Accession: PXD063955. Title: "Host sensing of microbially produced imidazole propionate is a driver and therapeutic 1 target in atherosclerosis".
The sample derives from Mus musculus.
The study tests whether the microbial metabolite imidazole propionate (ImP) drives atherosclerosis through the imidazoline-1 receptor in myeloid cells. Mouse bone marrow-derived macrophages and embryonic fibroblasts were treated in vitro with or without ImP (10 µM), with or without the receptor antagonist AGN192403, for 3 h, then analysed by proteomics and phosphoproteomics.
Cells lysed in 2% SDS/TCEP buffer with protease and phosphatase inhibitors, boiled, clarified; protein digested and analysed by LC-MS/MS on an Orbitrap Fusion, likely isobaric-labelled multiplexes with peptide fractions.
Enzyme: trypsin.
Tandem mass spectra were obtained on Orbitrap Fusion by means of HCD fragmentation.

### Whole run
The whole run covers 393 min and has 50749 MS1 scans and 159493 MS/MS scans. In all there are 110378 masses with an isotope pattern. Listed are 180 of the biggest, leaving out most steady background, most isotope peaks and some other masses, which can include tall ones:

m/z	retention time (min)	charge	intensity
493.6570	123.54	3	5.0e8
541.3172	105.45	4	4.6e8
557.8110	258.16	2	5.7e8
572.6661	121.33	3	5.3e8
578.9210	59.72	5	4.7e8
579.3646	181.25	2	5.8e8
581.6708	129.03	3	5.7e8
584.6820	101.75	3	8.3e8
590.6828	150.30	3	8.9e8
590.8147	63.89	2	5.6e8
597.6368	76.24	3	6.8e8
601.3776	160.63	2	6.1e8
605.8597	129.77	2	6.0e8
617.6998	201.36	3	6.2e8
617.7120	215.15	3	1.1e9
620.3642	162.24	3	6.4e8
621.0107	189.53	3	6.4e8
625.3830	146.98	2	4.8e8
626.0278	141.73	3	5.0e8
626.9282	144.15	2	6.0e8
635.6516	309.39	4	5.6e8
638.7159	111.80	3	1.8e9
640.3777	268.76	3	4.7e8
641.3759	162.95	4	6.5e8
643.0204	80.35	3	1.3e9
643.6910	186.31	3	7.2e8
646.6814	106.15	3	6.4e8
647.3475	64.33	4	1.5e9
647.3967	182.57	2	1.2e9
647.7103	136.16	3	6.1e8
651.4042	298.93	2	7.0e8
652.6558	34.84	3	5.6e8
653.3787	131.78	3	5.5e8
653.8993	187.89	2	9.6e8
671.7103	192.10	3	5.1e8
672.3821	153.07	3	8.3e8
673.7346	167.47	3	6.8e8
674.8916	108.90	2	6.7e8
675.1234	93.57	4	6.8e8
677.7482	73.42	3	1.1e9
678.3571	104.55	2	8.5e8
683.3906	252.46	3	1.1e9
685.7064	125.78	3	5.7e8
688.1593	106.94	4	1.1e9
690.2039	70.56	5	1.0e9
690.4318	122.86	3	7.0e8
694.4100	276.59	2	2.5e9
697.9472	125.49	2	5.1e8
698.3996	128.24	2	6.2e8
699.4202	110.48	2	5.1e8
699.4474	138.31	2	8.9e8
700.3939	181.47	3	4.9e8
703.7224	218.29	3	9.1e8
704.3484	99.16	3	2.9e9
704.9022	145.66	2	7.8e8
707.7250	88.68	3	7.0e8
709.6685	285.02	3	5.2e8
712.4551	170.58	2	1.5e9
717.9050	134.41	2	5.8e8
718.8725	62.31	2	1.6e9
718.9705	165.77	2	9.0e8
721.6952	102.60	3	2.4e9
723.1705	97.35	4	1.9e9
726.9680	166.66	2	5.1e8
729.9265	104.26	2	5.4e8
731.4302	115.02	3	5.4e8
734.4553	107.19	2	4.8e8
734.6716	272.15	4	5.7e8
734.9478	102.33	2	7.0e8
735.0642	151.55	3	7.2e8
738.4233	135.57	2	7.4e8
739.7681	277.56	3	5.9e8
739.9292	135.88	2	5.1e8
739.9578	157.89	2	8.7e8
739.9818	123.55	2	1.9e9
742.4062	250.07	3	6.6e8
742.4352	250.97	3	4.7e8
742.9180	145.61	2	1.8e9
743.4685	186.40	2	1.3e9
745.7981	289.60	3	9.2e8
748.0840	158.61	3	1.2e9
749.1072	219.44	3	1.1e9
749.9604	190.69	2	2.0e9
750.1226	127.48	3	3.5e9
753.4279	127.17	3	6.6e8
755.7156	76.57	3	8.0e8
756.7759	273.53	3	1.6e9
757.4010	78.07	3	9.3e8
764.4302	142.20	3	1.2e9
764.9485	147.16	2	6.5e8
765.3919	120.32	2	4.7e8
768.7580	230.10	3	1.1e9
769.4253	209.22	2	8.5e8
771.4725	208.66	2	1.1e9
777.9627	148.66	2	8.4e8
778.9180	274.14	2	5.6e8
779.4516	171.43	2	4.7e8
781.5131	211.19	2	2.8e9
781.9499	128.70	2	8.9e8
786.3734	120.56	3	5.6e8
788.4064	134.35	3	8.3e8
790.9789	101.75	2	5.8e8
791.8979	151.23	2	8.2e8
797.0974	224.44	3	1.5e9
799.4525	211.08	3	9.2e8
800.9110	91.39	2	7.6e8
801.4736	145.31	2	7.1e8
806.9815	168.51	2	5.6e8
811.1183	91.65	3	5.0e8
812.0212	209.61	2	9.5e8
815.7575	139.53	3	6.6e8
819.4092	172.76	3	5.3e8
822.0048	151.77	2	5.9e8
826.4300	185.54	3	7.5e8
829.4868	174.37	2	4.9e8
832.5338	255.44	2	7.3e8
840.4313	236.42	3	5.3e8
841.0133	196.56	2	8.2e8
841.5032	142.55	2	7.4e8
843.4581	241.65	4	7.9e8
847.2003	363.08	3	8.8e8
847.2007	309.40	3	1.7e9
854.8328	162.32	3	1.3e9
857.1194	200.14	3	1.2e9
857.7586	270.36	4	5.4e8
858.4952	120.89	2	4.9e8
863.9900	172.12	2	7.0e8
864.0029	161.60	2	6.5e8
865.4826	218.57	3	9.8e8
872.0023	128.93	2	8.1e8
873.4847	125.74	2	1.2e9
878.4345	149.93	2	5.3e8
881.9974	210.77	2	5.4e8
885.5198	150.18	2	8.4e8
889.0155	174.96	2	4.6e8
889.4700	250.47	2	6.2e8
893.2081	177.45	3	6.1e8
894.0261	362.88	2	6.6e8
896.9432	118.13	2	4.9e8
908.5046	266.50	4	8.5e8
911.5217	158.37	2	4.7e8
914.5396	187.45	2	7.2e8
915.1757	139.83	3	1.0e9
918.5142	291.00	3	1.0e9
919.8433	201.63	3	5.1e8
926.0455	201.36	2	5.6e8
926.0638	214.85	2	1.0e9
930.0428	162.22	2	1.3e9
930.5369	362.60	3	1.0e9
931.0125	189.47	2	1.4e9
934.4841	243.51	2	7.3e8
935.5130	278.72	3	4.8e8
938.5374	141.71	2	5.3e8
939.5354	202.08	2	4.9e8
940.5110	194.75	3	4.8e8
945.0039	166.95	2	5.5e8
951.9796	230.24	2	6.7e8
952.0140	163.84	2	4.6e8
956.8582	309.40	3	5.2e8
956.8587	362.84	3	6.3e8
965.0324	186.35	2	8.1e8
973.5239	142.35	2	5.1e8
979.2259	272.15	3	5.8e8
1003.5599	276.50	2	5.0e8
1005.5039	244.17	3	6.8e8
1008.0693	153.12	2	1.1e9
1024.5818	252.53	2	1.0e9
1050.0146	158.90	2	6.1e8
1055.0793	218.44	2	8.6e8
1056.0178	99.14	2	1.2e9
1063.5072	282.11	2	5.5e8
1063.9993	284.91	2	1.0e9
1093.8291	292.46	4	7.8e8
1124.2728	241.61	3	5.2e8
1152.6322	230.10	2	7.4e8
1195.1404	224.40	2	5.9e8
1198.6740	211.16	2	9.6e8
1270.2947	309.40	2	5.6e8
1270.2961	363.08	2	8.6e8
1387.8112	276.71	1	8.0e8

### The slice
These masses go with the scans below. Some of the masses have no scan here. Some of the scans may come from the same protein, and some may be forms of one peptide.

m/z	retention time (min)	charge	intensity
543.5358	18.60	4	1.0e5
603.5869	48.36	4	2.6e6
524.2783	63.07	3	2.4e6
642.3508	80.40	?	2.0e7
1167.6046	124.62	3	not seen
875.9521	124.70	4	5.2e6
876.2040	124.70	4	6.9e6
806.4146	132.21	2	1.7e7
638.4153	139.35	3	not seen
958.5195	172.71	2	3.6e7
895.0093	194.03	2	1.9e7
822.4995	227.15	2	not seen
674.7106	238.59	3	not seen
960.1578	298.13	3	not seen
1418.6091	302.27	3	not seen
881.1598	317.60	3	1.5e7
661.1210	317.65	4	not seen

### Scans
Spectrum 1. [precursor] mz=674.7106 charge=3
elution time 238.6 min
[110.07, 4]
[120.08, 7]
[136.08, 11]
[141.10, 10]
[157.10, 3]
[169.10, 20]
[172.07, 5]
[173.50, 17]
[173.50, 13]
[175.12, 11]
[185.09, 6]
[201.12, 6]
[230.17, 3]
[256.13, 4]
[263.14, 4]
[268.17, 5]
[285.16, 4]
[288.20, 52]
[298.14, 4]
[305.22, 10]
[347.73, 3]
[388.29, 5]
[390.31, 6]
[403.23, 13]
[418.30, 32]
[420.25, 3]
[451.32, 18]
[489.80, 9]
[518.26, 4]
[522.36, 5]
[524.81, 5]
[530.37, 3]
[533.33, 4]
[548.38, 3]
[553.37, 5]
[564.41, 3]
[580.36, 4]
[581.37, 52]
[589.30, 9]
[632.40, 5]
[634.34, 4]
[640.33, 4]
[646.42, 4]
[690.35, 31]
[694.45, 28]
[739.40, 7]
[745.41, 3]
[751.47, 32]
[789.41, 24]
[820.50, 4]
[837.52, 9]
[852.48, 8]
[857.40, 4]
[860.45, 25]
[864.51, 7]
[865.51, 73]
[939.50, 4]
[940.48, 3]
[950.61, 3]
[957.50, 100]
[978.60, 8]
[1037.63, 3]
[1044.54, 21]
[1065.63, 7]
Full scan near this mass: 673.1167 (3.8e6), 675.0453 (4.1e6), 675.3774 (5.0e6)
Leading candidate: (+304.21)-LYIGNLSPAVTADDLR
Certainty: high, 99%
Marked peaks:
[110.07, 4] ?
[120.08, 7] ?
[136.08, 11] imm Y
[141.10, 10] int PA-CO
[157.10, 3] int SP-CO
[169.10, 20] int PA
[172.07, 5] int GN
[173.50, 17] ?
[173.50, 13] ?
[175.12, 11] y1
[185.09, 6] int SP
[201.12, 6] int LS
[230.17, 3] ?
[256.13, 4] int SPA
[263.14, 4] ?
[268.17, 5] int PAV
[285.16, 4] int IGN
[288.20, 52] y2
[298.14, 4] ?
[305.22, 10] intact tag
[347.73, 3] ?
[388.29, 5] ?
[390.31, 6] a1
[403.23, 13] y3
[418.30, 32] b1
[420.25, 3] ?
[451.32, 18] ?
[489.80, 9] ?
[518.26, 4] y4
[522.36, 5] ?
[524.81, 5] ?
[530.37, 3] ?
[533.33, 4] ?
[548.38, 3] ?
[553.37, 5] a2
[564.41, 3] ?
[580.36, 4] ?
[581.37, 52] b2
[589.30, 9] y5
[632.40, 5] ?
[634.34, 4] ?
[640.33, 4] ?
[646.42, 4] ?
[690.35, 31] y6
[694.45, 28] b3
[739.40, 7] ?
[745.41, 3] ?
[751.47, 32] b4
[789.41, 24] y7
[820.50, 4] ?
[837.52, 9] a5
[852.48, 8] ?
[857.40, 4] ?
[860.45, 25] y8
[864.51, 7] ?
[865.51, 73] b5
[939.50, 4] y9-H2O
[940.48, 3] y9-NH3
[950.61, 3] a6
[957.50, 100] y9
[978.60, 8] b6
[1037.63, 3] a7
[1044.54, 21] y10
[1065.63, 7] b7

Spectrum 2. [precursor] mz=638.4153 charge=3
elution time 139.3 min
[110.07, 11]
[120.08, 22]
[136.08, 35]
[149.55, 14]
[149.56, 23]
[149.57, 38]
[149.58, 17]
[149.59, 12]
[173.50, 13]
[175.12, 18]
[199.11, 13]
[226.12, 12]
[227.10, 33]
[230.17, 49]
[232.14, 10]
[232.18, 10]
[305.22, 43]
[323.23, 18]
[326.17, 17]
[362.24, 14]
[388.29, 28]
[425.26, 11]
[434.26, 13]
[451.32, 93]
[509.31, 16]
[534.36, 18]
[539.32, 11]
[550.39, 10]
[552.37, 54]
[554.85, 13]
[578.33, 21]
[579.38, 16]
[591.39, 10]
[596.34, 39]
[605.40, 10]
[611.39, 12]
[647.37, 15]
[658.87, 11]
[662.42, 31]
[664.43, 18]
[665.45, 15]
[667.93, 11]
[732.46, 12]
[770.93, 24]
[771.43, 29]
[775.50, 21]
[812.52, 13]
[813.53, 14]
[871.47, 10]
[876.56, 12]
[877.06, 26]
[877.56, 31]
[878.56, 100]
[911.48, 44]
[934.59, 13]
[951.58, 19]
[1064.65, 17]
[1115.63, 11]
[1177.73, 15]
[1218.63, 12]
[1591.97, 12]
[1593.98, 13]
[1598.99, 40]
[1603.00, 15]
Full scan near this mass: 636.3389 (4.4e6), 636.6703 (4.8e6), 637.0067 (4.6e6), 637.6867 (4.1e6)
Leading candidate: (+304.21)-ELK(+304.21)ELIQK(+304.21)
Certainty: medium, 80%
Marked peaks:
[110.07, 11] ?
[120.08, 22] ?
[136.08, 35] ?
[149.55, 14] ?
[149.56, 23] ?
[149.57, 38] ?
[149.58, 17] ?
[149.59, 12] ?
[173.50, 13] ?
[175.12, 18] ?
[199.11, 13] ?
[226.12, 12] ?
[227.10, 33] ?
[230.17, 49] ?
[232.14, 10] ?
[232.18, 10] ?
[305.22, 43] intact tag
[323.23, 18] ?
[326.17, 17] ?
[362.24, 14] ?
[388.29, 28] ?
[425.26, 11] ?
[434.26, 13] b1
[451.32, 93] y1
[509.31, 16] ?
[534.36, 18] ?
[539.32, 11] ?
[550.39, 10] ?
[552.37, 54] ?
[554.85, 13] b4 2+
[578.33, 21] ?
[579.38, 16] y2
[591.39, 10] ?
[596.34, 39] ?
[605.40, 10] ?
[611.39, 12] b5 2+
[647.37, 15] ?
[658.87, 11] ?
[662.42, 31] ?
[664.43, 18] ?
[665.45, 15] ?
[667.93, 11] b6 2+
[732.46, 12] ?
[770.93, 24] ?
[771.43, 29] ?
[775.50, 21] ?
[812.52, 13] ?
[813.53, 14] ?
[871.47, 10] ?
[876.56, 12] ?
[877.06, 26] ?
[877.56, 31] ?
[878.56, 100] ?
[911.48, 44] ?
[934.59, 13] y5
[951.58, 19] ?
[1064.65, 17] ?
[1115.63, 11] ?
[1177.73, 15] ?
[1218.63, 12] ?
[1591.97, 12] ?
[1593.98, 13] ?
[1598.99, 40] ?
[1603.00, 15] ?

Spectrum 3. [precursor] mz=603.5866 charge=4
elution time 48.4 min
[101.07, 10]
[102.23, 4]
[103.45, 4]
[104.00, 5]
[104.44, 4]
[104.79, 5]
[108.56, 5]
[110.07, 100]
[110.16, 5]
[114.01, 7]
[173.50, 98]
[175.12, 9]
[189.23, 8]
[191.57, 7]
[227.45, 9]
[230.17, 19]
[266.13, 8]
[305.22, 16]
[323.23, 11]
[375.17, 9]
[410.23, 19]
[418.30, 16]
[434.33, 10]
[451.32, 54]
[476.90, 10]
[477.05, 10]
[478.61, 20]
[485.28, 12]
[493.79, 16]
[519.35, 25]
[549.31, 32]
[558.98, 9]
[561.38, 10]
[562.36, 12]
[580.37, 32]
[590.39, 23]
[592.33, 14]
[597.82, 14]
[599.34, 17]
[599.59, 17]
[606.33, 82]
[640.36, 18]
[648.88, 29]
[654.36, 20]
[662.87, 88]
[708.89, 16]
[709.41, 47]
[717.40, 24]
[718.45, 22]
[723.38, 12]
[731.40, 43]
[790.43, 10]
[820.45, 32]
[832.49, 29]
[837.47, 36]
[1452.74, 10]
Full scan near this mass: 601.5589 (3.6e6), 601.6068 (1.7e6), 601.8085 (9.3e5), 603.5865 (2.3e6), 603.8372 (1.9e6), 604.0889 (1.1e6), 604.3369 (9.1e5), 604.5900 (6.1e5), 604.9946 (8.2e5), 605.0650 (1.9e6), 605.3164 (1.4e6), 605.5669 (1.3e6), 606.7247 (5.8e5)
Leading candidate: (+304.21)-LTAQNHQNLHIQEEK(+304.21)
Certainty: high, 99%
Marked peaks:
[101.07, 10] imm Q
[102.23, 4] ?
[103.45, 4] ?
[104.00, 5] ?
[104.44, 4] ?
[104.79, 5] ?
[108.56, 5] ?
[110.07, 100] imm H
[110.16, 5] ?
[114.01, 7] ?
[173.50, 98] ?
[175.12, 9] ?
[189.23, 8] ?
[191.57, 7] ?
[227.45, 9] ?
[230.17, 19] ?
[266.13, 8] int HQ
[305.22, 16] intact tag
[323.23, 11] ?
[375.17, 9] ?
[410.23, 19] y4-H2O 2+
[418.30, 16] b1
[434.33, 10] ?
[451.32, 54] y1
[476.90, 10] ?
[477.05, 10] ?
[478.61, 20] ?
[485.28, 12] b6 2+
[493.79, 16] ?
[519.35, 25] b2
[549.31, 32] b7 2+
[558.98, 9] ?
[561.38, 10] ?
[562.36, 12] y2-H2O
[580.37, 32] y2
[590.39, 23] b3
[592.33, 14] ?
[597.82, 14] b8-NH3 2+
[599.34, 17] parent-NH3 4+
[599.59, 17] parent-NH3 4+ M+1
[606.33, 82] b8 2+
[640.36, 18] ?
[648.88, 29] y8-H2O 2+
[654.36, 20] ?
[662.87, 88] b9 2+
[708.89, 16] ?
[709.41, 47] y3
[717.40, 24] ?
[718.45, 22] b4
[723.38, 12] ?
[731.40, 43] b10 2+
[790.43, 10] y10 2+
[820.45, 32] y4-NH3
[832.49, 29] b5
[837.47, 36] y4
[1452.74, 10] ?

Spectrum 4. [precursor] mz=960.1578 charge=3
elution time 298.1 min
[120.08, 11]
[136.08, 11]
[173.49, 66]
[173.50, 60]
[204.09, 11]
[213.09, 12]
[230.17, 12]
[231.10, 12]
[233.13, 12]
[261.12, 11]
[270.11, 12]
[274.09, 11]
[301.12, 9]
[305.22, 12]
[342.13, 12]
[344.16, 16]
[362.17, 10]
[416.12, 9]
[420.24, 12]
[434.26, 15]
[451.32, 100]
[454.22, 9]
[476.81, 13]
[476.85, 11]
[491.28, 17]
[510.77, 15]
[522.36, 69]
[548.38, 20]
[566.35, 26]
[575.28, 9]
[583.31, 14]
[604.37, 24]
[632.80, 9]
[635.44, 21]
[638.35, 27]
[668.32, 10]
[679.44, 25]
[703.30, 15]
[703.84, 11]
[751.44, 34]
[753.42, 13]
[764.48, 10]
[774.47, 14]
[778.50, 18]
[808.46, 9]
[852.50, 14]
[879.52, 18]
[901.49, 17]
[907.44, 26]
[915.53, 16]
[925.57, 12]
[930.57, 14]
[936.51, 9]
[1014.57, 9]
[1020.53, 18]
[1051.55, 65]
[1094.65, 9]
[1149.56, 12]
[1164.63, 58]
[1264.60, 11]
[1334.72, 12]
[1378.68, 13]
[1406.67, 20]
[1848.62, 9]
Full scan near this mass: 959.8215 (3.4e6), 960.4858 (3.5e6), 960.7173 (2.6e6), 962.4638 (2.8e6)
Leading candidate: (+304.21)-EASAEDLEDAAC(+57.02)DSALFVIDK(+304.21) with an M+1 precursor
Certainty: fairly high, 90%
Marked peaks:
[120.08, 11] imm F
[136.08, 11] ?
[173.49, 66] ?
[173.50, 60] ?
[204.09, 11] ?
[213.09, 12] ?
[230.17, 12] ?
[231.10, 12] ?
[233.13, 12] ?
[261.12, 11] ?
[270.11, 12] ?
[274.09, 11] ?
[301.12, 9] ?
[305.22, 12] intact tag
[342.13, 12] ?
[344.16, 16] ?
[362.17, 10] ?
[416.12, 9] ?
[420.24, 12] ?
[434.26, 15] b1
[451.32, 100] y1
[454.22, 9] ?
[476.81, 13] ?
[476.85, 11] ?
[491.28, 17] ?
[510.77, 15] ?
[522.36, 69] ?
[548.38, 20] ?
[566.35, 26] y2
[575.28, 9] ?
[583.31, 14] ?
[604.37, 24] ?
[632.80, 9] ?
[635.44, 21] ?
[638.35, 27] ?
[668.32, 10] ?
[679.44, 25] y3
[703.30, 15] ?
[703.84, 11] ?
[751.44, 34] ?
[753.42, 13] ?
[764.48, 10] ?
[774.47, 14] ?
[778.50, 18] y4
[808.46, 9] ?
[852.50, 14] ?
[879.52, 18] ?
[901.49, 17] ?
[907.44, 26] b6
[915.53, 16] ?
[925.57, 12] y5
[930.57, 14] ?
[936.51, 9] ?
[1014.57, 9] ?
[1020.53, 18] b7
[1051.55, 65] ?
[1094.65, 9] ?
[1149.56, 12] b8
[1164.63, 58] ?
[1264.60, 11] b9
[1334.72, 12] ?
[1378.68, 13] a11
[1406.67, 20] b11
[1848.62, 9] ?

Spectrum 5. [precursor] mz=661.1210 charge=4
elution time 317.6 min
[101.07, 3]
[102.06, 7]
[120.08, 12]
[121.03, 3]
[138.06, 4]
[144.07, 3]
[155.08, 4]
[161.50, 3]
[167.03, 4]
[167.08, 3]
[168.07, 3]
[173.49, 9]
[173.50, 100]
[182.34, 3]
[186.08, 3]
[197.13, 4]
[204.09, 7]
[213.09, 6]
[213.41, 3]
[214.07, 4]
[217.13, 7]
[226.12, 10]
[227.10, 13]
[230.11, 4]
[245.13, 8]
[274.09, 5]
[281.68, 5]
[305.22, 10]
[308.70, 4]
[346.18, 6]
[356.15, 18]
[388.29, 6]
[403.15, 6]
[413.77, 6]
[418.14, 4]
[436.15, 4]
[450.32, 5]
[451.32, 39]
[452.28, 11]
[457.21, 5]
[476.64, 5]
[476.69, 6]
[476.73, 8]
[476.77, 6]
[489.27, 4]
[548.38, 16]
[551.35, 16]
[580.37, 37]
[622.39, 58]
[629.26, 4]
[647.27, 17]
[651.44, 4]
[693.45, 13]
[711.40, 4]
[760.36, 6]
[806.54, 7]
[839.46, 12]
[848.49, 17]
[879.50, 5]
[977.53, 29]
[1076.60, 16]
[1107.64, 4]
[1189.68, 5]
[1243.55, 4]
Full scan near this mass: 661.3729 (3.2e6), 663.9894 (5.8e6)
Leading candidate: (+304.21)-FVAPEEVLPFTEGDILEK(+304.21)
Certainty: high, 99%
Marked peaks:
[101.07, 3] ?
[102.06, 7] imm E
[120.08, 12] imm F
[121.03, 3] ?
[138.06, 4] ?
[144.07, 3] ?
[155.08, 4] ?
[161.50, 3] ?
[167.03, 4] ?
[167.08, 3] ?
[168.07, 3] ?
[173.49, 9] ?
[173.50, 100] ?
[182.34, 3] ?
[186.08, 3] ?
[197.13, 4] ?
[204.09, 7] ?
[213.09, 6] ?
[213.41, 3] ?
[214.07, 4] ?
[217.13, 7] int PF-CO
[226.12, 10] ?
[227.10, 13] int PE
[230.11, 4] ?
[245.13, 8] int PF
[274.09, 5] ?
[281.68, 5] y2-H2O 2+
[305.22, 10] intact tag
[308.70, 4] ?
[346.18, 6] int PFT
[356.15, 18] int PEE
[388.29, 6] ?
[403.15, 6] int TEGD
[413.77, 6] ?
[418.14, 4] ?
[436.15, 4] ?
[450.32, 5] ?
[451.32, 39] y1
[452.28, 11] b1
[457.21, 5] ?
[476.64, 5] ?
[476.69, 6] ?
[476.73, 8] ?
[476.77, 6] ?
[489.27, 4] ?
[548.38, 16] ?
[551.35, 16] b2
[580.37, 37] y2
[622.39, 58] b3
[629.26, 4] ?
[647.27, 17] int PFTEGD
[651.44, 4] ?
[693.45, 13] y3
[711.40, 4] ?
[760.36, 6] ?
[806.54, 7] y4
[839.46, 12] ?
[848.49, 17] b5
[879.50, 5] ?
[977.53, 29] b6
[1076.60, 16] b7
[1107.64, 4] ?
[1189.68, 5] b8
[1243.55, 4] ?

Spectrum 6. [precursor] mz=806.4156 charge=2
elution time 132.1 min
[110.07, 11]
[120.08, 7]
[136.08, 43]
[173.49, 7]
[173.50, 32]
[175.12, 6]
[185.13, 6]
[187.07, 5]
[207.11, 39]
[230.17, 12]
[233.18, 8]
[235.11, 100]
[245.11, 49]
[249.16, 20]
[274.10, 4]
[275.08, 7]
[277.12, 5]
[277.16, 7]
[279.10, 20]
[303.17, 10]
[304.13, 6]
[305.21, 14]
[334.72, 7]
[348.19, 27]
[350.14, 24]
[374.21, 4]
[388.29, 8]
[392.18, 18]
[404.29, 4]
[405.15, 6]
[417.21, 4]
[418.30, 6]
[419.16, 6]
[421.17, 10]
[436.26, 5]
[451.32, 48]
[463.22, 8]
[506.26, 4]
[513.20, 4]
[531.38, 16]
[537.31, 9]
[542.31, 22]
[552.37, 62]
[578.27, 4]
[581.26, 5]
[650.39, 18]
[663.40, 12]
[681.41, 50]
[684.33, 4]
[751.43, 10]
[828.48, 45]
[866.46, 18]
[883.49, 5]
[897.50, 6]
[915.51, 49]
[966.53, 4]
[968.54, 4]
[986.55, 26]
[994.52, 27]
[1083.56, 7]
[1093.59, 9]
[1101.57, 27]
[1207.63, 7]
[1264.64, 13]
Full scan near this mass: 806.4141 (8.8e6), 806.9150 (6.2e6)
Leading candidate: YALYDASFETK(+304.21)
Certainty: high, 99%
Marked peaks:
[110.07, 11] ?
[120.08, 7] imm F
[136.08, 43] imm Y
[173.49, 7] ?
[173.50, 32] ?
[175.12, 6] ?
[185.13, 6] int AL
[187.07, 5] int DA
[207.11, 39] a2
[230.17, 12] ?
[233.18, 8] ?
[235.11, 100] b2
[245.11, 49] ?
[249.16, 20] int LY-CO
[274.10, 4] int DAS
[275.08, 7] ?
[277.12, 5] int FE
[277.16, 7] int LY
[279.10, 20] int YD
[303.17, 10] ?
[304.13, 6] ?
[305.21, 14] intact tag
[334.72, 7] ?
[348.19, 27] b3
[350.14, 24] int YDA
[374.21, 4] ?
[388.29, 8] ?
[392.18, 18] int LYD
[404.29, 4] ?
[405.15, 6] ?
[417.21, 4] ?
[418.30, 6] ?
[419.16, 6] ?
[421.17, 10] int DASF
[436.26, 5] ?
[451.32, 48] y1
[463.22, 8] int ALYD
[506.26, 4] ?
[513.20, 4] ?
[531.38, 16] ?
[537.31, 9] ?
[542.31, 22] ?
[552.37, 62] y2
[578.27, 4] ?
[581.26, 5] ?
[650.39, 18] ?
[663.40, 12] y3-H2O
[681.41, 50] y3
[684.33, 4] ?
[751.43, 10] ?
[828.48, 45] y4
[866.46, 18] ?
[883.49, 5] ?
[897.50, 6] y5-H2O
[915.51, 49] y5
[966.53, 4] ?
[968.54, 4] y6-H2O
[986.55, 26] y6
[994.52, 27] ?
[1083.56, 7] y7-H2O
[1093.59, 9] ?
[1101.57, 27] y7
[1207.63, 7] ?
[1264.64, 13] y8

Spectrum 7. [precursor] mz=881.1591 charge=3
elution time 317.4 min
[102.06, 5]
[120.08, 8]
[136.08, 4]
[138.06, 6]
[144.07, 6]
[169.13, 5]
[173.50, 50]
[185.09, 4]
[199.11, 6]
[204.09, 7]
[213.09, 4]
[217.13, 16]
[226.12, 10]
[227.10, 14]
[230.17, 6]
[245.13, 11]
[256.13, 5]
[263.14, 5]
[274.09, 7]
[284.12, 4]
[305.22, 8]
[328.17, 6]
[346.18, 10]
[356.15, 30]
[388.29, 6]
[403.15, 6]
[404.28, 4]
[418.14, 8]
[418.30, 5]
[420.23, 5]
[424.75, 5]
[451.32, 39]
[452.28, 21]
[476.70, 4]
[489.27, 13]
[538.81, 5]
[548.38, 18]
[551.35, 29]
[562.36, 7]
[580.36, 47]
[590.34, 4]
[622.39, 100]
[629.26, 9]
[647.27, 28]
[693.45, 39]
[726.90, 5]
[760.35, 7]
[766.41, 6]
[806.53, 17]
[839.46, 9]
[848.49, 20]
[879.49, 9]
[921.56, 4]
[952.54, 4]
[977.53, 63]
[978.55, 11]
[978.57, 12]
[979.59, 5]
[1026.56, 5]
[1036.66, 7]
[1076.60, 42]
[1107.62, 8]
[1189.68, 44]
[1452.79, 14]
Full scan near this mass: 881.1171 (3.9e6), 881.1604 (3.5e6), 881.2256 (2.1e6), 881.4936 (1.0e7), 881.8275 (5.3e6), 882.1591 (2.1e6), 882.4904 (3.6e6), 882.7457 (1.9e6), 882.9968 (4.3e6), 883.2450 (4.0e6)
The same neutral mass as scan 5, at another charge and at about the same time. The peaks in common include scan 5's b5, b6, b7, b8, y1, y2, y3 and y4.
Leading candidate: (+304.21)-FVAPEEVLPFTEGDILEK(+304.21)
Certainty: high, 99%
Marked peaks:
[102.06, 5] imm E
[120.08, 8] imm F
[136.08, 4] ?
[138.06, 6] ?
[144.07, 6] ?
[169.13, 5] ?
[173.50, 50] ?
[185.09, 4] ?
[199.11, 6] int PE-CO
[204.09, 7] ?
[213.09, 4] ?
[217.13, 16] int PF-CO
[226.12, 10] ?
[227.10, 14] int PE
[230.17, 6] ?
[245.13, 11] int PF
[256.13, 5] ?
[263.14, 5] ?
[274.09, 7] ?
[284.12, 4] ?
[305.22, 8] intact tag
[328.17, 6] int PFT-H2O
[346.18, 10] int PFT
[356.15, 30] int PEE
[388.29, 6] ?
[403.15, 6] int TEGD
[404.28, 4] ?
[418.14, 8] ?
[418.30, 5] ?
[420.23, 5] ?
[424.75, 5] ?
[451.32, 39] y1
[452.28, 21] b1
[476.70, 4] ?
[489.27, 13] ?
[538.81, 5] ?
[548.38, 18] ?
[551.35, 29] b2
[562.36, 7] y2-H2O
[580.36, 47] y2
[590.34, 4] ?
[622.39, 100] b3
[629.26, 9] ?
[647.27, 28] int PFTEGD
[693.45, 39] y3
[726.90, 5] y10 2+
[760.35, 7] ?
[766.41, 6] ?
[806.53, 17] y4
[839.46, 9] ?
[848.49, 20] b5
[879.49, 9] ?
[921.56, 4] y5
[952.54, 4] ?
[977.53, 63] b6
[978.55, 11] ?
[978.57, 12] ?
[979.59, 5] ?
[1026.56, 5] ?
[1036.66, 7] ?
[1076.60, 42] b7
[1107.62, 8] y7
[1189.68, 44] b8
[1452.79, 14] y10

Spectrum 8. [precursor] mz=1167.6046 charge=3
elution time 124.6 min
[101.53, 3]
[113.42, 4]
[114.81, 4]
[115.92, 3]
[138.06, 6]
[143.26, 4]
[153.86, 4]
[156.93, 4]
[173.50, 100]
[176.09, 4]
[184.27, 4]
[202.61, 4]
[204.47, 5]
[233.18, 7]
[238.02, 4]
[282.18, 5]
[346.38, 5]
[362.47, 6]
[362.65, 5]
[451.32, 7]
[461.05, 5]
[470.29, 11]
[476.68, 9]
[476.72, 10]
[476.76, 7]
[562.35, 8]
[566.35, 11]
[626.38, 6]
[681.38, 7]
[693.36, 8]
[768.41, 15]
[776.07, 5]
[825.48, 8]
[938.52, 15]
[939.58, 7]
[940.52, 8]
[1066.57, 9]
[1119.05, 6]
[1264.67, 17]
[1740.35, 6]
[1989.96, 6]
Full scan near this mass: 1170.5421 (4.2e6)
Leading candidate: (+304.21)-K(+304.21)SDLAQLGGGGGGGDDNEPTGAGISDDK(+304.21)
Certainty: fairly high, 90%
Marked peaks:
[101.53, 3] ?
[113.42, 4] ?
[114.81, 4] ?
[115.92, 3] ?
[138.06, 6] ?
[143.26, 4] ?
[153.86, 4] ?
[156.93, 4] ?
[173.50, 100] ?
[176.09, 4] ?
[184.27, 4] ?
[202.61, 4] ?
[204.47, 5] ?
[233.18, 7] ?
[238.02, 4] ?
[282.18, 5] ?
[346.38, 5] ?
[362.47, 6] ?
[362.65, 5] ?
[451.32, 7] y1
[461.05, 5] ?
[470.29, 11] b3 2+
[476.68, 9] ?
[476.72, 10] ?
[476.76, 7] ?
[562.35, 8] b5 2+
[566.35, 11] y2
[626.38, 6] b6 2+
[681.38, 7] y3
[693.36, 8] ?
[768.41, 15] y4
[776.07, 5] ?
[825.48, 8] b12 2+
[938.52, 15] y6
[939.58, 7] b3
[940.52, 8] ?
[1066.57, 9] y8
[1119.05, 6] ?
[1264.67, 17] y10
[1740.35, 6] ?
[1989.96, 6] ?

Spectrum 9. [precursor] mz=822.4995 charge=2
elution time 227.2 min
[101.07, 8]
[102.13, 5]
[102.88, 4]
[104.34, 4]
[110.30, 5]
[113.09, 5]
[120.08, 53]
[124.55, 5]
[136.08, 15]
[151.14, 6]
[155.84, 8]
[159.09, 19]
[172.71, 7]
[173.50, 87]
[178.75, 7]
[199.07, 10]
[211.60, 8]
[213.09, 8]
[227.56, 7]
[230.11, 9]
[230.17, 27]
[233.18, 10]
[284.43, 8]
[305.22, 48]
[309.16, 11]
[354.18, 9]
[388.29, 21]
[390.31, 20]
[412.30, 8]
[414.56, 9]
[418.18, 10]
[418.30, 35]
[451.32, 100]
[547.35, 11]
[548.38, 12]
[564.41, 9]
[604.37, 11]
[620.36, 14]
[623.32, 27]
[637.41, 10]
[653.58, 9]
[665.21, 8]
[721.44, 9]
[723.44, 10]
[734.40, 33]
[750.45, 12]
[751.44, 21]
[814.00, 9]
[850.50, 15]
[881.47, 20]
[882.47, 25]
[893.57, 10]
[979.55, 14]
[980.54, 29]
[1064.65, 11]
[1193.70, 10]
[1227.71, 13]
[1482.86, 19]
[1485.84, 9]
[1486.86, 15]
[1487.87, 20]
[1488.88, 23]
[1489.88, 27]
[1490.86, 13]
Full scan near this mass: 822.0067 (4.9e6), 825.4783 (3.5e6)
Leading candidate: (+304.21)-IEGFVETLK(+304.21)
Certainty: high, 99%
Marked peaks:
[101.07, 8] ?
[102.13, 5] ?
[102.88, 4] ?
[104.34, 4] ?
[110.30, 5] ?
[113.09, 5] ?
[120.08, 53] imm F
[124.55, 5] ?
[136.08, 15] ?
[151.14, 6] ?
[155.84, 8] ?
[159.09, 19] ?
[172.71, 7] ?
[173.50, 87] ?
[178.75, 7] ?
[199.07, 10] ?
[211.60, 8] ?
[213.09, 8] ?
[227.56, 7] ?
[230.11, 9] ?
[230.17, 27] ?
[233.18, 10] ?
[284.43, 8] ?
[305.22, 48] intact tag
[309.16, 11] ?
[354.18, 9] ?
[388.29, 21] ?
[390.31, 20] a1
[412.30, 8] ?
[414.56, 9] ?
[418.18, 10] ?
[418.30, 35] b1
[451.32, 100] y1
[547.35, 11] b2
[548.38, 12] ?
[564.41, 9] y2
[604.37, 11] b3
[620.36, 14] ?
[623.32, 27] ?
[637.41, 10] ?
[653.58, 9] ?
[665.21, 8] ?
[721.44, 9] ?
[723.44, 10] a4
[734.40, 33] ?
[750.45, 12] ?
[751.44, 21] b4
[814.00, 9] ?
[850.50, 15] b5
[881.47, 20] ?
[882.47, 25] ?
[893.57, 10] y5
[979.55, 14] b6
[980.54, 29] ?
[1064.65, 11] ?
[1193.70, 10] ?
[1227.71, 13] ?
[1482.86, 19] ?
[1485.84, 9] ?
[1486.86, 15] ?
[1487.87, 20] ?
[1488.88, 23] ?
[1489.88, 27] ?
[1490.86, 13] ?

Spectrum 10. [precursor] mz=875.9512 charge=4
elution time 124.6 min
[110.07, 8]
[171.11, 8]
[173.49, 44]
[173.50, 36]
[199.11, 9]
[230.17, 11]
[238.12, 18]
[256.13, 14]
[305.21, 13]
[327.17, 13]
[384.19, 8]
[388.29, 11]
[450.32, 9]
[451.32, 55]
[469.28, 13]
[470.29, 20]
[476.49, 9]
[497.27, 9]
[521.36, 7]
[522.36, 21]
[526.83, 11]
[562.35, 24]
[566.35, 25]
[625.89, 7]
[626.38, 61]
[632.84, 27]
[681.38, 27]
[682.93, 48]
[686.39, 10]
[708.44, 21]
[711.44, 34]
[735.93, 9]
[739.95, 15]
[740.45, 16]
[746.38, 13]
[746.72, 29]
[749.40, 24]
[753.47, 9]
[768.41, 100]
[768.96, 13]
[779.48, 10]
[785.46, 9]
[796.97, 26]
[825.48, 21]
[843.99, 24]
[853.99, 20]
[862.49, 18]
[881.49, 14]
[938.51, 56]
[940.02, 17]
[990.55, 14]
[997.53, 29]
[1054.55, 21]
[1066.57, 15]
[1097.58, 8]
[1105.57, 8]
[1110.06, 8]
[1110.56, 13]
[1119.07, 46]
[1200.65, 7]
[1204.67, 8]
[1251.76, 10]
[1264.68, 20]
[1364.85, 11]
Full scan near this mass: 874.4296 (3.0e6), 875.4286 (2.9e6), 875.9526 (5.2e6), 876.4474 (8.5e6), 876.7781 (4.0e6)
The same neutral mass as scan 8, in a different charge state and at about the same time. Shared peaks include that scan's b12 2+, y1, y2, y3, y4, y6, y8 and y10.
Leading candidate: (+304.21)-K(+304.21)SDLAQLGGGGGGGDDNEPTGAGISDDK(+304.21)
Certainty: high, 99%
Marked peaks:
[110.07, 8] ?
[171.11, 8] int LG
[173.49, 44] ?
[173.50, 36] ?
[199.11, 9] int PT
[230.17, 11] ?
[238.12, 18] int PTG-H2O
[256.13, 14] int PTG
[305.21, 13] intact tag
[327.17, 13] int PTGA
[384.19, 8] int PTGAG
[388.29, 11] ?
[450.32, 9] ?
[451.32, 55] y1
[469.28, 13] ?
[470.29, 20] b3 2+
[476.49, 9] ?
[497.27, 9] int PTGAGI
[521.36, 7] ?
[522.36, 21] ?
[526.83, 11] b4 2+
[562.35, 24] b5 2+
[566.35, 25] y2
[625.89, 7] ?
[626.38, 61] b6 2+
[632.84, 27] y10 2+
[681.38, 27] y3
[682.93, 48] b7 2+
[686.39, 10] ?
[708.44, 21] ?
[711.44, 34] b8 2+
[735.93, 9] ?
[739.95, 15] b9 2+
[740.45, 16] b9 2+ M+1
[746.38, 13] ?
[746.72, 29] ?
[749.40, 24] ?
[753.47, 9] ?
[768.41, 100] y4
[768.96, 13] ?
[779.48, 10] ?
[785.46, 9] ?
[796.97, 26] b11 2+
[825.48, 21] b12 2+
[843.99, 24] ?
[853.99, 20] b13 2+
[862.49, 18] ?
[881.49, 14] y5
[938.51, 56] y6
[940.02, 17] b15 2+
[990.55, 14] ?
[997.53, 29] b16 2+
[1054.55, 21] b17 2+
[1066.57, 15] y8
[1097.58, 8] ?
[1105.57, 8] ?
[1110.06, 8] b18-H2O 2+
[1110.56, 13] b18-NH3 2+
[1119.07, 46] b18 2+
[1200.65, 7] ?
[1204.67, 8] ?
[1251.76, 10] b6
[1264.68, 20] y10
[1364.85, 11] b7

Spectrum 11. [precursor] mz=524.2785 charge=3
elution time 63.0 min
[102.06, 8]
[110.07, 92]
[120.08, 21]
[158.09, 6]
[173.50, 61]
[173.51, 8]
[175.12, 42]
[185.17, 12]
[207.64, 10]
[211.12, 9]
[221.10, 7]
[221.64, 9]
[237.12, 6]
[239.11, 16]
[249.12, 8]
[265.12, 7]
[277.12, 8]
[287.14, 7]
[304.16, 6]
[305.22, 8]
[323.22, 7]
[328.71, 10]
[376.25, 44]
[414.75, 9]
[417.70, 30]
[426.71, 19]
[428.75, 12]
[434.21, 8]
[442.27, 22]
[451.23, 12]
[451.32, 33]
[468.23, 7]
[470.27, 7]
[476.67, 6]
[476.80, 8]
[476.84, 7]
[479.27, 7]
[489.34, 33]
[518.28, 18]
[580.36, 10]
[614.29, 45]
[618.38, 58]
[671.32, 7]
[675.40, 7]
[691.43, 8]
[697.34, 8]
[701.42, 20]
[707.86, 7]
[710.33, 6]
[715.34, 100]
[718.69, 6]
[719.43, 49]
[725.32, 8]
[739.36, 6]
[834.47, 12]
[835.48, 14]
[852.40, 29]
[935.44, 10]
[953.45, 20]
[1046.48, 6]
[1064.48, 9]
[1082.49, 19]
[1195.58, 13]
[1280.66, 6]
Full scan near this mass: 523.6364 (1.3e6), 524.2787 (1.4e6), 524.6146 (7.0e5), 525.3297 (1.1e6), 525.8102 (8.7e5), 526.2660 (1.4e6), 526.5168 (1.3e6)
Leading candidate: (+304.21)-ALEM(+15.99)LQNEFR
Certainty: fairly high, 90%
Competing matches: (+304.21)-ALEM(+15.99)LQNFER (very low, 5%)
Marked peaks for the leading candidate:
[102.06, 8] imm E
[110.07, 92] ?
[120.08, 21] imm F
[158.09, 6] y1-NH3
[173.50, 61] ?
[173.51, 8] ?
[175.12, 42] y1
[185.17, 12] ?
[207.64, 10] ?
[211.12, 9] ?
[221.10, 7] ?
[221.64, 9] ?
[237.12, 6] ?
[239.11, 16] ?
[249.12, 8] ?
[265.12, 7] ?
[277.12, 8] ?
[287.14, 7] ?
[304.16, 6] ?
[305.22, 8] intact tag
[323.22, 7] ?
[328.71, 10] ?
[376.25, 44] b1
[414.75, 9] ?
[417.70, 30] ?
[426.71, 19] ?
[428.75, 12] ?
[434.21, 8] y3-NH3
[442.27, 22] ?
[451.23, 12] y3
[451.32, 33] ?
[468.23, 7] y7-H2O 2+
[470.27, 7] ?
[476.67, 6] ?
[476.80, 8] ?
[476.84, 7] ?
[479.27, 7] ?
[489.34, 33] b2
[518.28, 18] parent-H2O 3+
[580.36, 10] ?
[614.29, 45] ?
[618.38, 58] b3
[671.32, 7] ?
[675.40, 7] ?
[691.43, 8] ?
[697.34, 8] ?
[701.42, 20] b4-CH4SO
[707.86, 7] ?
[710.33, 6] ?
[715.34, 100] ?
[718.69, 6] ?
[719.43, 49] ?
[725.32, 8] ?
[739.36, 6] ?
[834.47, 12] ?
[835.48, 14] ?
[852.40, 29] ?
[935.44, 10] y7-H2O
[953.45, 20] y7
[1046.48, 6] ?
[1064.48, 9] y8-H2O
[1082.49, 19] y8
[1195.58, 13] y9
[1280.66, 6] ?

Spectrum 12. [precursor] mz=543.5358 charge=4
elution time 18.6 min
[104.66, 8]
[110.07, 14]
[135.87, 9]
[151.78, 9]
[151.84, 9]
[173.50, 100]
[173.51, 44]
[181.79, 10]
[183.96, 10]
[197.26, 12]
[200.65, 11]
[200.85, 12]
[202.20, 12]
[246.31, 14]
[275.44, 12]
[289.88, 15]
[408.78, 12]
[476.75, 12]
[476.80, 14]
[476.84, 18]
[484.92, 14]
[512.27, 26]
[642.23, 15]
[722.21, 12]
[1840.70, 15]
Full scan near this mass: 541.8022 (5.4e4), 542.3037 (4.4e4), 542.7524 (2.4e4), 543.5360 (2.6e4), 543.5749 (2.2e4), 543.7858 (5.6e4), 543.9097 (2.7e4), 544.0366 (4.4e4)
Leading candidate: unknown

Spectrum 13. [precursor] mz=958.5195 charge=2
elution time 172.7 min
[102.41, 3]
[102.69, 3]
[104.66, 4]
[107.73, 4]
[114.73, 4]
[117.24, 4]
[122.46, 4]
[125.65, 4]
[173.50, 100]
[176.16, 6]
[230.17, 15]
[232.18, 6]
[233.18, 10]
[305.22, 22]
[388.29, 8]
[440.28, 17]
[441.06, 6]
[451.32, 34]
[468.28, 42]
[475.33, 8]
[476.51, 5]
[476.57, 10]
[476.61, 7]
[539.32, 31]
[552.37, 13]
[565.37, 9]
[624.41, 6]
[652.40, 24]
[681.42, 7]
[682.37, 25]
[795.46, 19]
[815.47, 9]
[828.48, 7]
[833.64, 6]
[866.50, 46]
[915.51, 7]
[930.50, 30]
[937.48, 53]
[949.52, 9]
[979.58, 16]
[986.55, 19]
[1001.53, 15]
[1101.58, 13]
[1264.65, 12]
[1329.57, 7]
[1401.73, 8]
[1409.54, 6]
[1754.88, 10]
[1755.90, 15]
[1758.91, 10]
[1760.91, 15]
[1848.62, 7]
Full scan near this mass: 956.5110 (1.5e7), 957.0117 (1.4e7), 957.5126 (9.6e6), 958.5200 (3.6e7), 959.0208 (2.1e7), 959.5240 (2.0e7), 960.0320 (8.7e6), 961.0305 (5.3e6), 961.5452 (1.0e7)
Compared with scan 6, the neutral mass is about 304.21 Da heavier. Recurring here: that scan's y1, y2, y3, y4, y5, y6, y7 and y8. Shifted by that mass: scan 6's b2 to 539.32, b3 to 652.40.
Leading candidate: (+304.21)-YALYDASFETK(+304.21)
Certainty: high, 99%
Marked peaks:
[102.41, 3] ?
[102.69, 3] ?
[104.66, 4] ?
[107.73, 4] ?
[114.73, 4] ?
[117.24, 4] ?
[122.46, 4] ?
[125.65, 4] ?
[173.50, 100] ?
[176.16, 6] ?
[230.17, 15] ?
[232.18, 6] ?
[233.18, 10] ?
[305.22, 22] intact tag
[388.29, 8] ?
[440.28, 17] a1
[441.06, 6] ?
[451.32, 34] y1
[468.28, 42] b1
[475.33, 8] ?
[476.51, 5] ?
[476.57, 10] ?
[476.61, 7] ?
[539.32, 31] b2
[552.37, 13] y2
[565.37, 9] ?
[624.41, 6] a3
[652.40, 24] b3
[681.42, 7] y3
[682.37, 25] ?
[795.46, 19] ?
[815.47, 9] b4
[828.48, 7] y4
[833.64, 6] ?
[866.50, 46] ?
[915.51, 7] y5
[930.50, 30] b5
[937.48, 53] ?
[949.52, 9] parent-H2O 2+
[979.58, 16] ?
[986.55, 19] y6
[1001.53, 15] b6
[1101.58, 13] y7
[1264.65, 12] y8
[1329.57, 7] ?
[1401.73, 8] ?
[1409.54, 6] ?
[1754.88, 10] ?
[1755.90, 15] ?
[1758.91, 10] ?
[1760.91, 15] ?
[1848.62, 7] ?

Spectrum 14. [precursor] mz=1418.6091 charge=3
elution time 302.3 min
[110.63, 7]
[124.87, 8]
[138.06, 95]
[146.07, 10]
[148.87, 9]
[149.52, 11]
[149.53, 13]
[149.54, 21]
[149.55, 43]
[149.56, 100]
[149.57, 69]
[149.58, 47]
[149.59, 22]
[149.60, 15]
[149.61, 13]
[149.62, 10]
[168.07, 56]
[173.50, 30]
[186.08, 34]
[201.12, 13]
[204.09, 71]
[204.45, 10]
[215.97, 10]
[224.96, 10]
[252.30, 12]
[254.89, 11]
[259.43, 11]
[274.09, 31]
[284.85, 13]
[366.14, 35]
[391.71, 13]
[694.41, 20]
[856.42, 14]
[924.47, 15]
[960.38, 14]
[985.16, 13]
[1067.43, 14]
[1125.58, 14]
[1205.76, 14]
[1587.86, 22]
Leading candidate: unassigned

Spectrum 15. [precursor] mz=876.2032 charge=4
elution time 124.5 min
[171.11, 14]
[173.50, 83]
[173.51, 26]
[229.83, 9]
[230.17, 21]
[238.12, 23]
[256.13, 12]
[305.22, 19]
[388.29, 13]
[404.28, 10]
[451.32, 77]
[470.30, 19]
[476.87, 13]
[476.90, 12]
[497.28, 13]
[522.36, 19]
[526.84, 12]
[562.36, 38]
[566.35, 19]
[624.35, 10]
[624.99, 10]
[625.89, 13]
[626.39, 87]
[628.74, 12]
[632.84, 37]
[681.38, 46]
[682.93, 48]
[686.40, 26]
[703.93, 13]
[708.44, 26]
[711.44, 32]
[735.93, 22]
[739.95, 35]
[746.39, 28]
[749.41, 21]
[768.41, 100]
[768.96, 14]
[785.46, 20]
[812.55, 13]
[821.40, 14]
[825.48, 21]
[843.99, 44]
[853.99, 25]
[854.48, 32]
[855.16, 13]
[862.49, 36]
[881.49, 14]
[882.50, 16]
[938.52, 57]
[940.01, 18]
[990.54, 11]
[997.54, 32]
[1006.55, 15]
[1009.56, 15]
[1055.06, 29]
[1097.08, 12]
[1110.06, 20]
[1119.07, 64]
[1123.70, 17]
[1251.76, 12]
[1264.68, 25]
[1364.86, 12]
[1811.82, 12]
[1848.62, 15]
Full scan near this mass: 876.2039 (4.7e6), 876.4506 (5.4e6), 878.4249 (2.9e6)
Leading candidate: (+304.21)-K(+304.21)SDLAQLGGGGGGGDDNEPTGAGISDDK(+304.21) with an M+1 precursor
Certainty: high, 98%
Marked peaks:
[171.11, 14] int LG
[173.50, 83] ?
[173.51, 26] ?
[229.83, 9] ?
[230.17, 21] ?
[238.12, 23] int PTG-H2O
[256.13, 12] int PTG
[305.22, 19] intact tag
[388.29, 13] ?
[404.28, 10] ?
[451.32, 77] y1
[470.30, 19] b3 2+
[476.87, 13] ?
[476.90, 12] ?
[497.28, 13] int PTGAGI
[522.36, 19] ?
[526.84, 12] b4 2+
[562.36, 38] b5 2+
[566.35, 19] y2
[624.35, 10] ?
[624.99, 10] ?
[625.89, 13] ?
[626.39, 87] b6 2+
[628.74, 12] ?
[632.84, 37] y10 2+
[681.38, 46] y3
[682.93, 48] b7 2+
[686.40, 26] ?
[703.93, 13] ?
[708.44, 26] ?
[711.44, 32] b8 2+
[735.93, 22] ?
[739.95, 35] b9 2+
[746.39, 28] ?
[749.41, 21] ?
[768.41, 100] y4
[768.96, 14] ?
[785.46, 20] ?
[812.55, 13] ?
[821.40, 14] ?
[825.48, 21] b12 2+
[843.99, 44] ?
[853.99, 25] b13 2+
[854.48, 32] ?
[855.16, 13] ?
[862.49, 36] ?
[881.49, 14] y5
[882.50, 16] b14 2+
[938.52, 57] y6
[940.01, 18] b15 2+
[990.54, 11] ?
[997.54, 32] b16 2+
[1006.55, 15] ?
[1009.56, 15] y7
[1055.06, 29] ?
[1097.08, 12] ?
[1110.06, 20] b18-H2O 2+
[1119.07, 64] b18 2+
[1123.70, 17] b5
[1251.76, 12] b6
[1264.68, 25] y10
[1364.86, 12] b7
[1811.82, 12] ?
[1848.62, 15] ?

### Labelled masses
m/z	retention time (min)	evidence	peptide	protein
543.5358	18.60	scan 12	no label	-
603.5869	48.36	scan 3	(+304.21)-LTAQNHQNLHIQEEK(+304.21)	Dnttip2
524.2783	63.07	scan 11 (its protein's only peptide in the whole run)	(+304.21)-ALEM(+15.99)LQNEFR	Fam184b (rests on one peptide)
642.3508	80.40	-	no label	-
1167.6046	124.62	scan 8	(+304.21)-K(+304.21)SDLAQLGGGGGGGDDNEPTGAGISDDK(+304.21)	Dnttip2
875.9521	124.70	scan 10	(+304.21)-K(+304.21)SDLAQLGGGGGGGDDNEPTGAGISDDK(+304.21)	Dnttip2
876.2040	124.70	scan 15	(+304.21)-K(+304.21)SDLAQLGGGGGGGDDNEPTGAGISDDK(+304.21) with an M+1 precursor	Dnttip2
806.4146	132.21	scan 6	YALYDASFETK(+304.21)	Dstn
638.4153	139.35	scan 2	(+304.21)-ELK(+304.21)ELIQK(+304.21) (uncertain)	-
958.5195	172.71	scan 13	(+304.21)-YALYDASFETK(+304.21)	Dstn
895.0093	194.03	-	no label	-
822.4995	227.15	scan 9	(+304.21)-IEGFVETLK(+304.21)	Eif2b2
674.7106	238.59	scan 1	(+304.21)-LYIGNLSPAVTADDLR	Igf2bp2
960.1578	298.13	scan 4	(+304.21)-EASAEDLEDAAC(+57.02)DSALFVIDK(+304.21) with an M+1 precursor	Dnttip2
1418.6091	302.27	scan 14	no label	-
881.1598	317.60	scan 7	(+304.21)-FVAPEEVLPFTEGDILEK(+304.21)	Eif2b2
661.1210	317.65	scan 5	(+304.21)-FVAPEEVLPFTEGDILEK(+304.21)	Eif2b2

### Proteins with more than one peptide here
- Scans 3, 4, 8, 10 and 15: 3 peptides of Deoxynucleotidyltransferase terminal-interacting protein 2 (Dnttip2, Q8R2M2). These scans cover residues 269-283, 385-412 and 474-494 of its 758 residues.
- Scans 5, 7 and 9: 2 peptides of Translation initiation factor eIF2B subunit beta (Eif2b2, Q99LD9). These scans cover residues 15-23 and 288-305 of its 351 residues.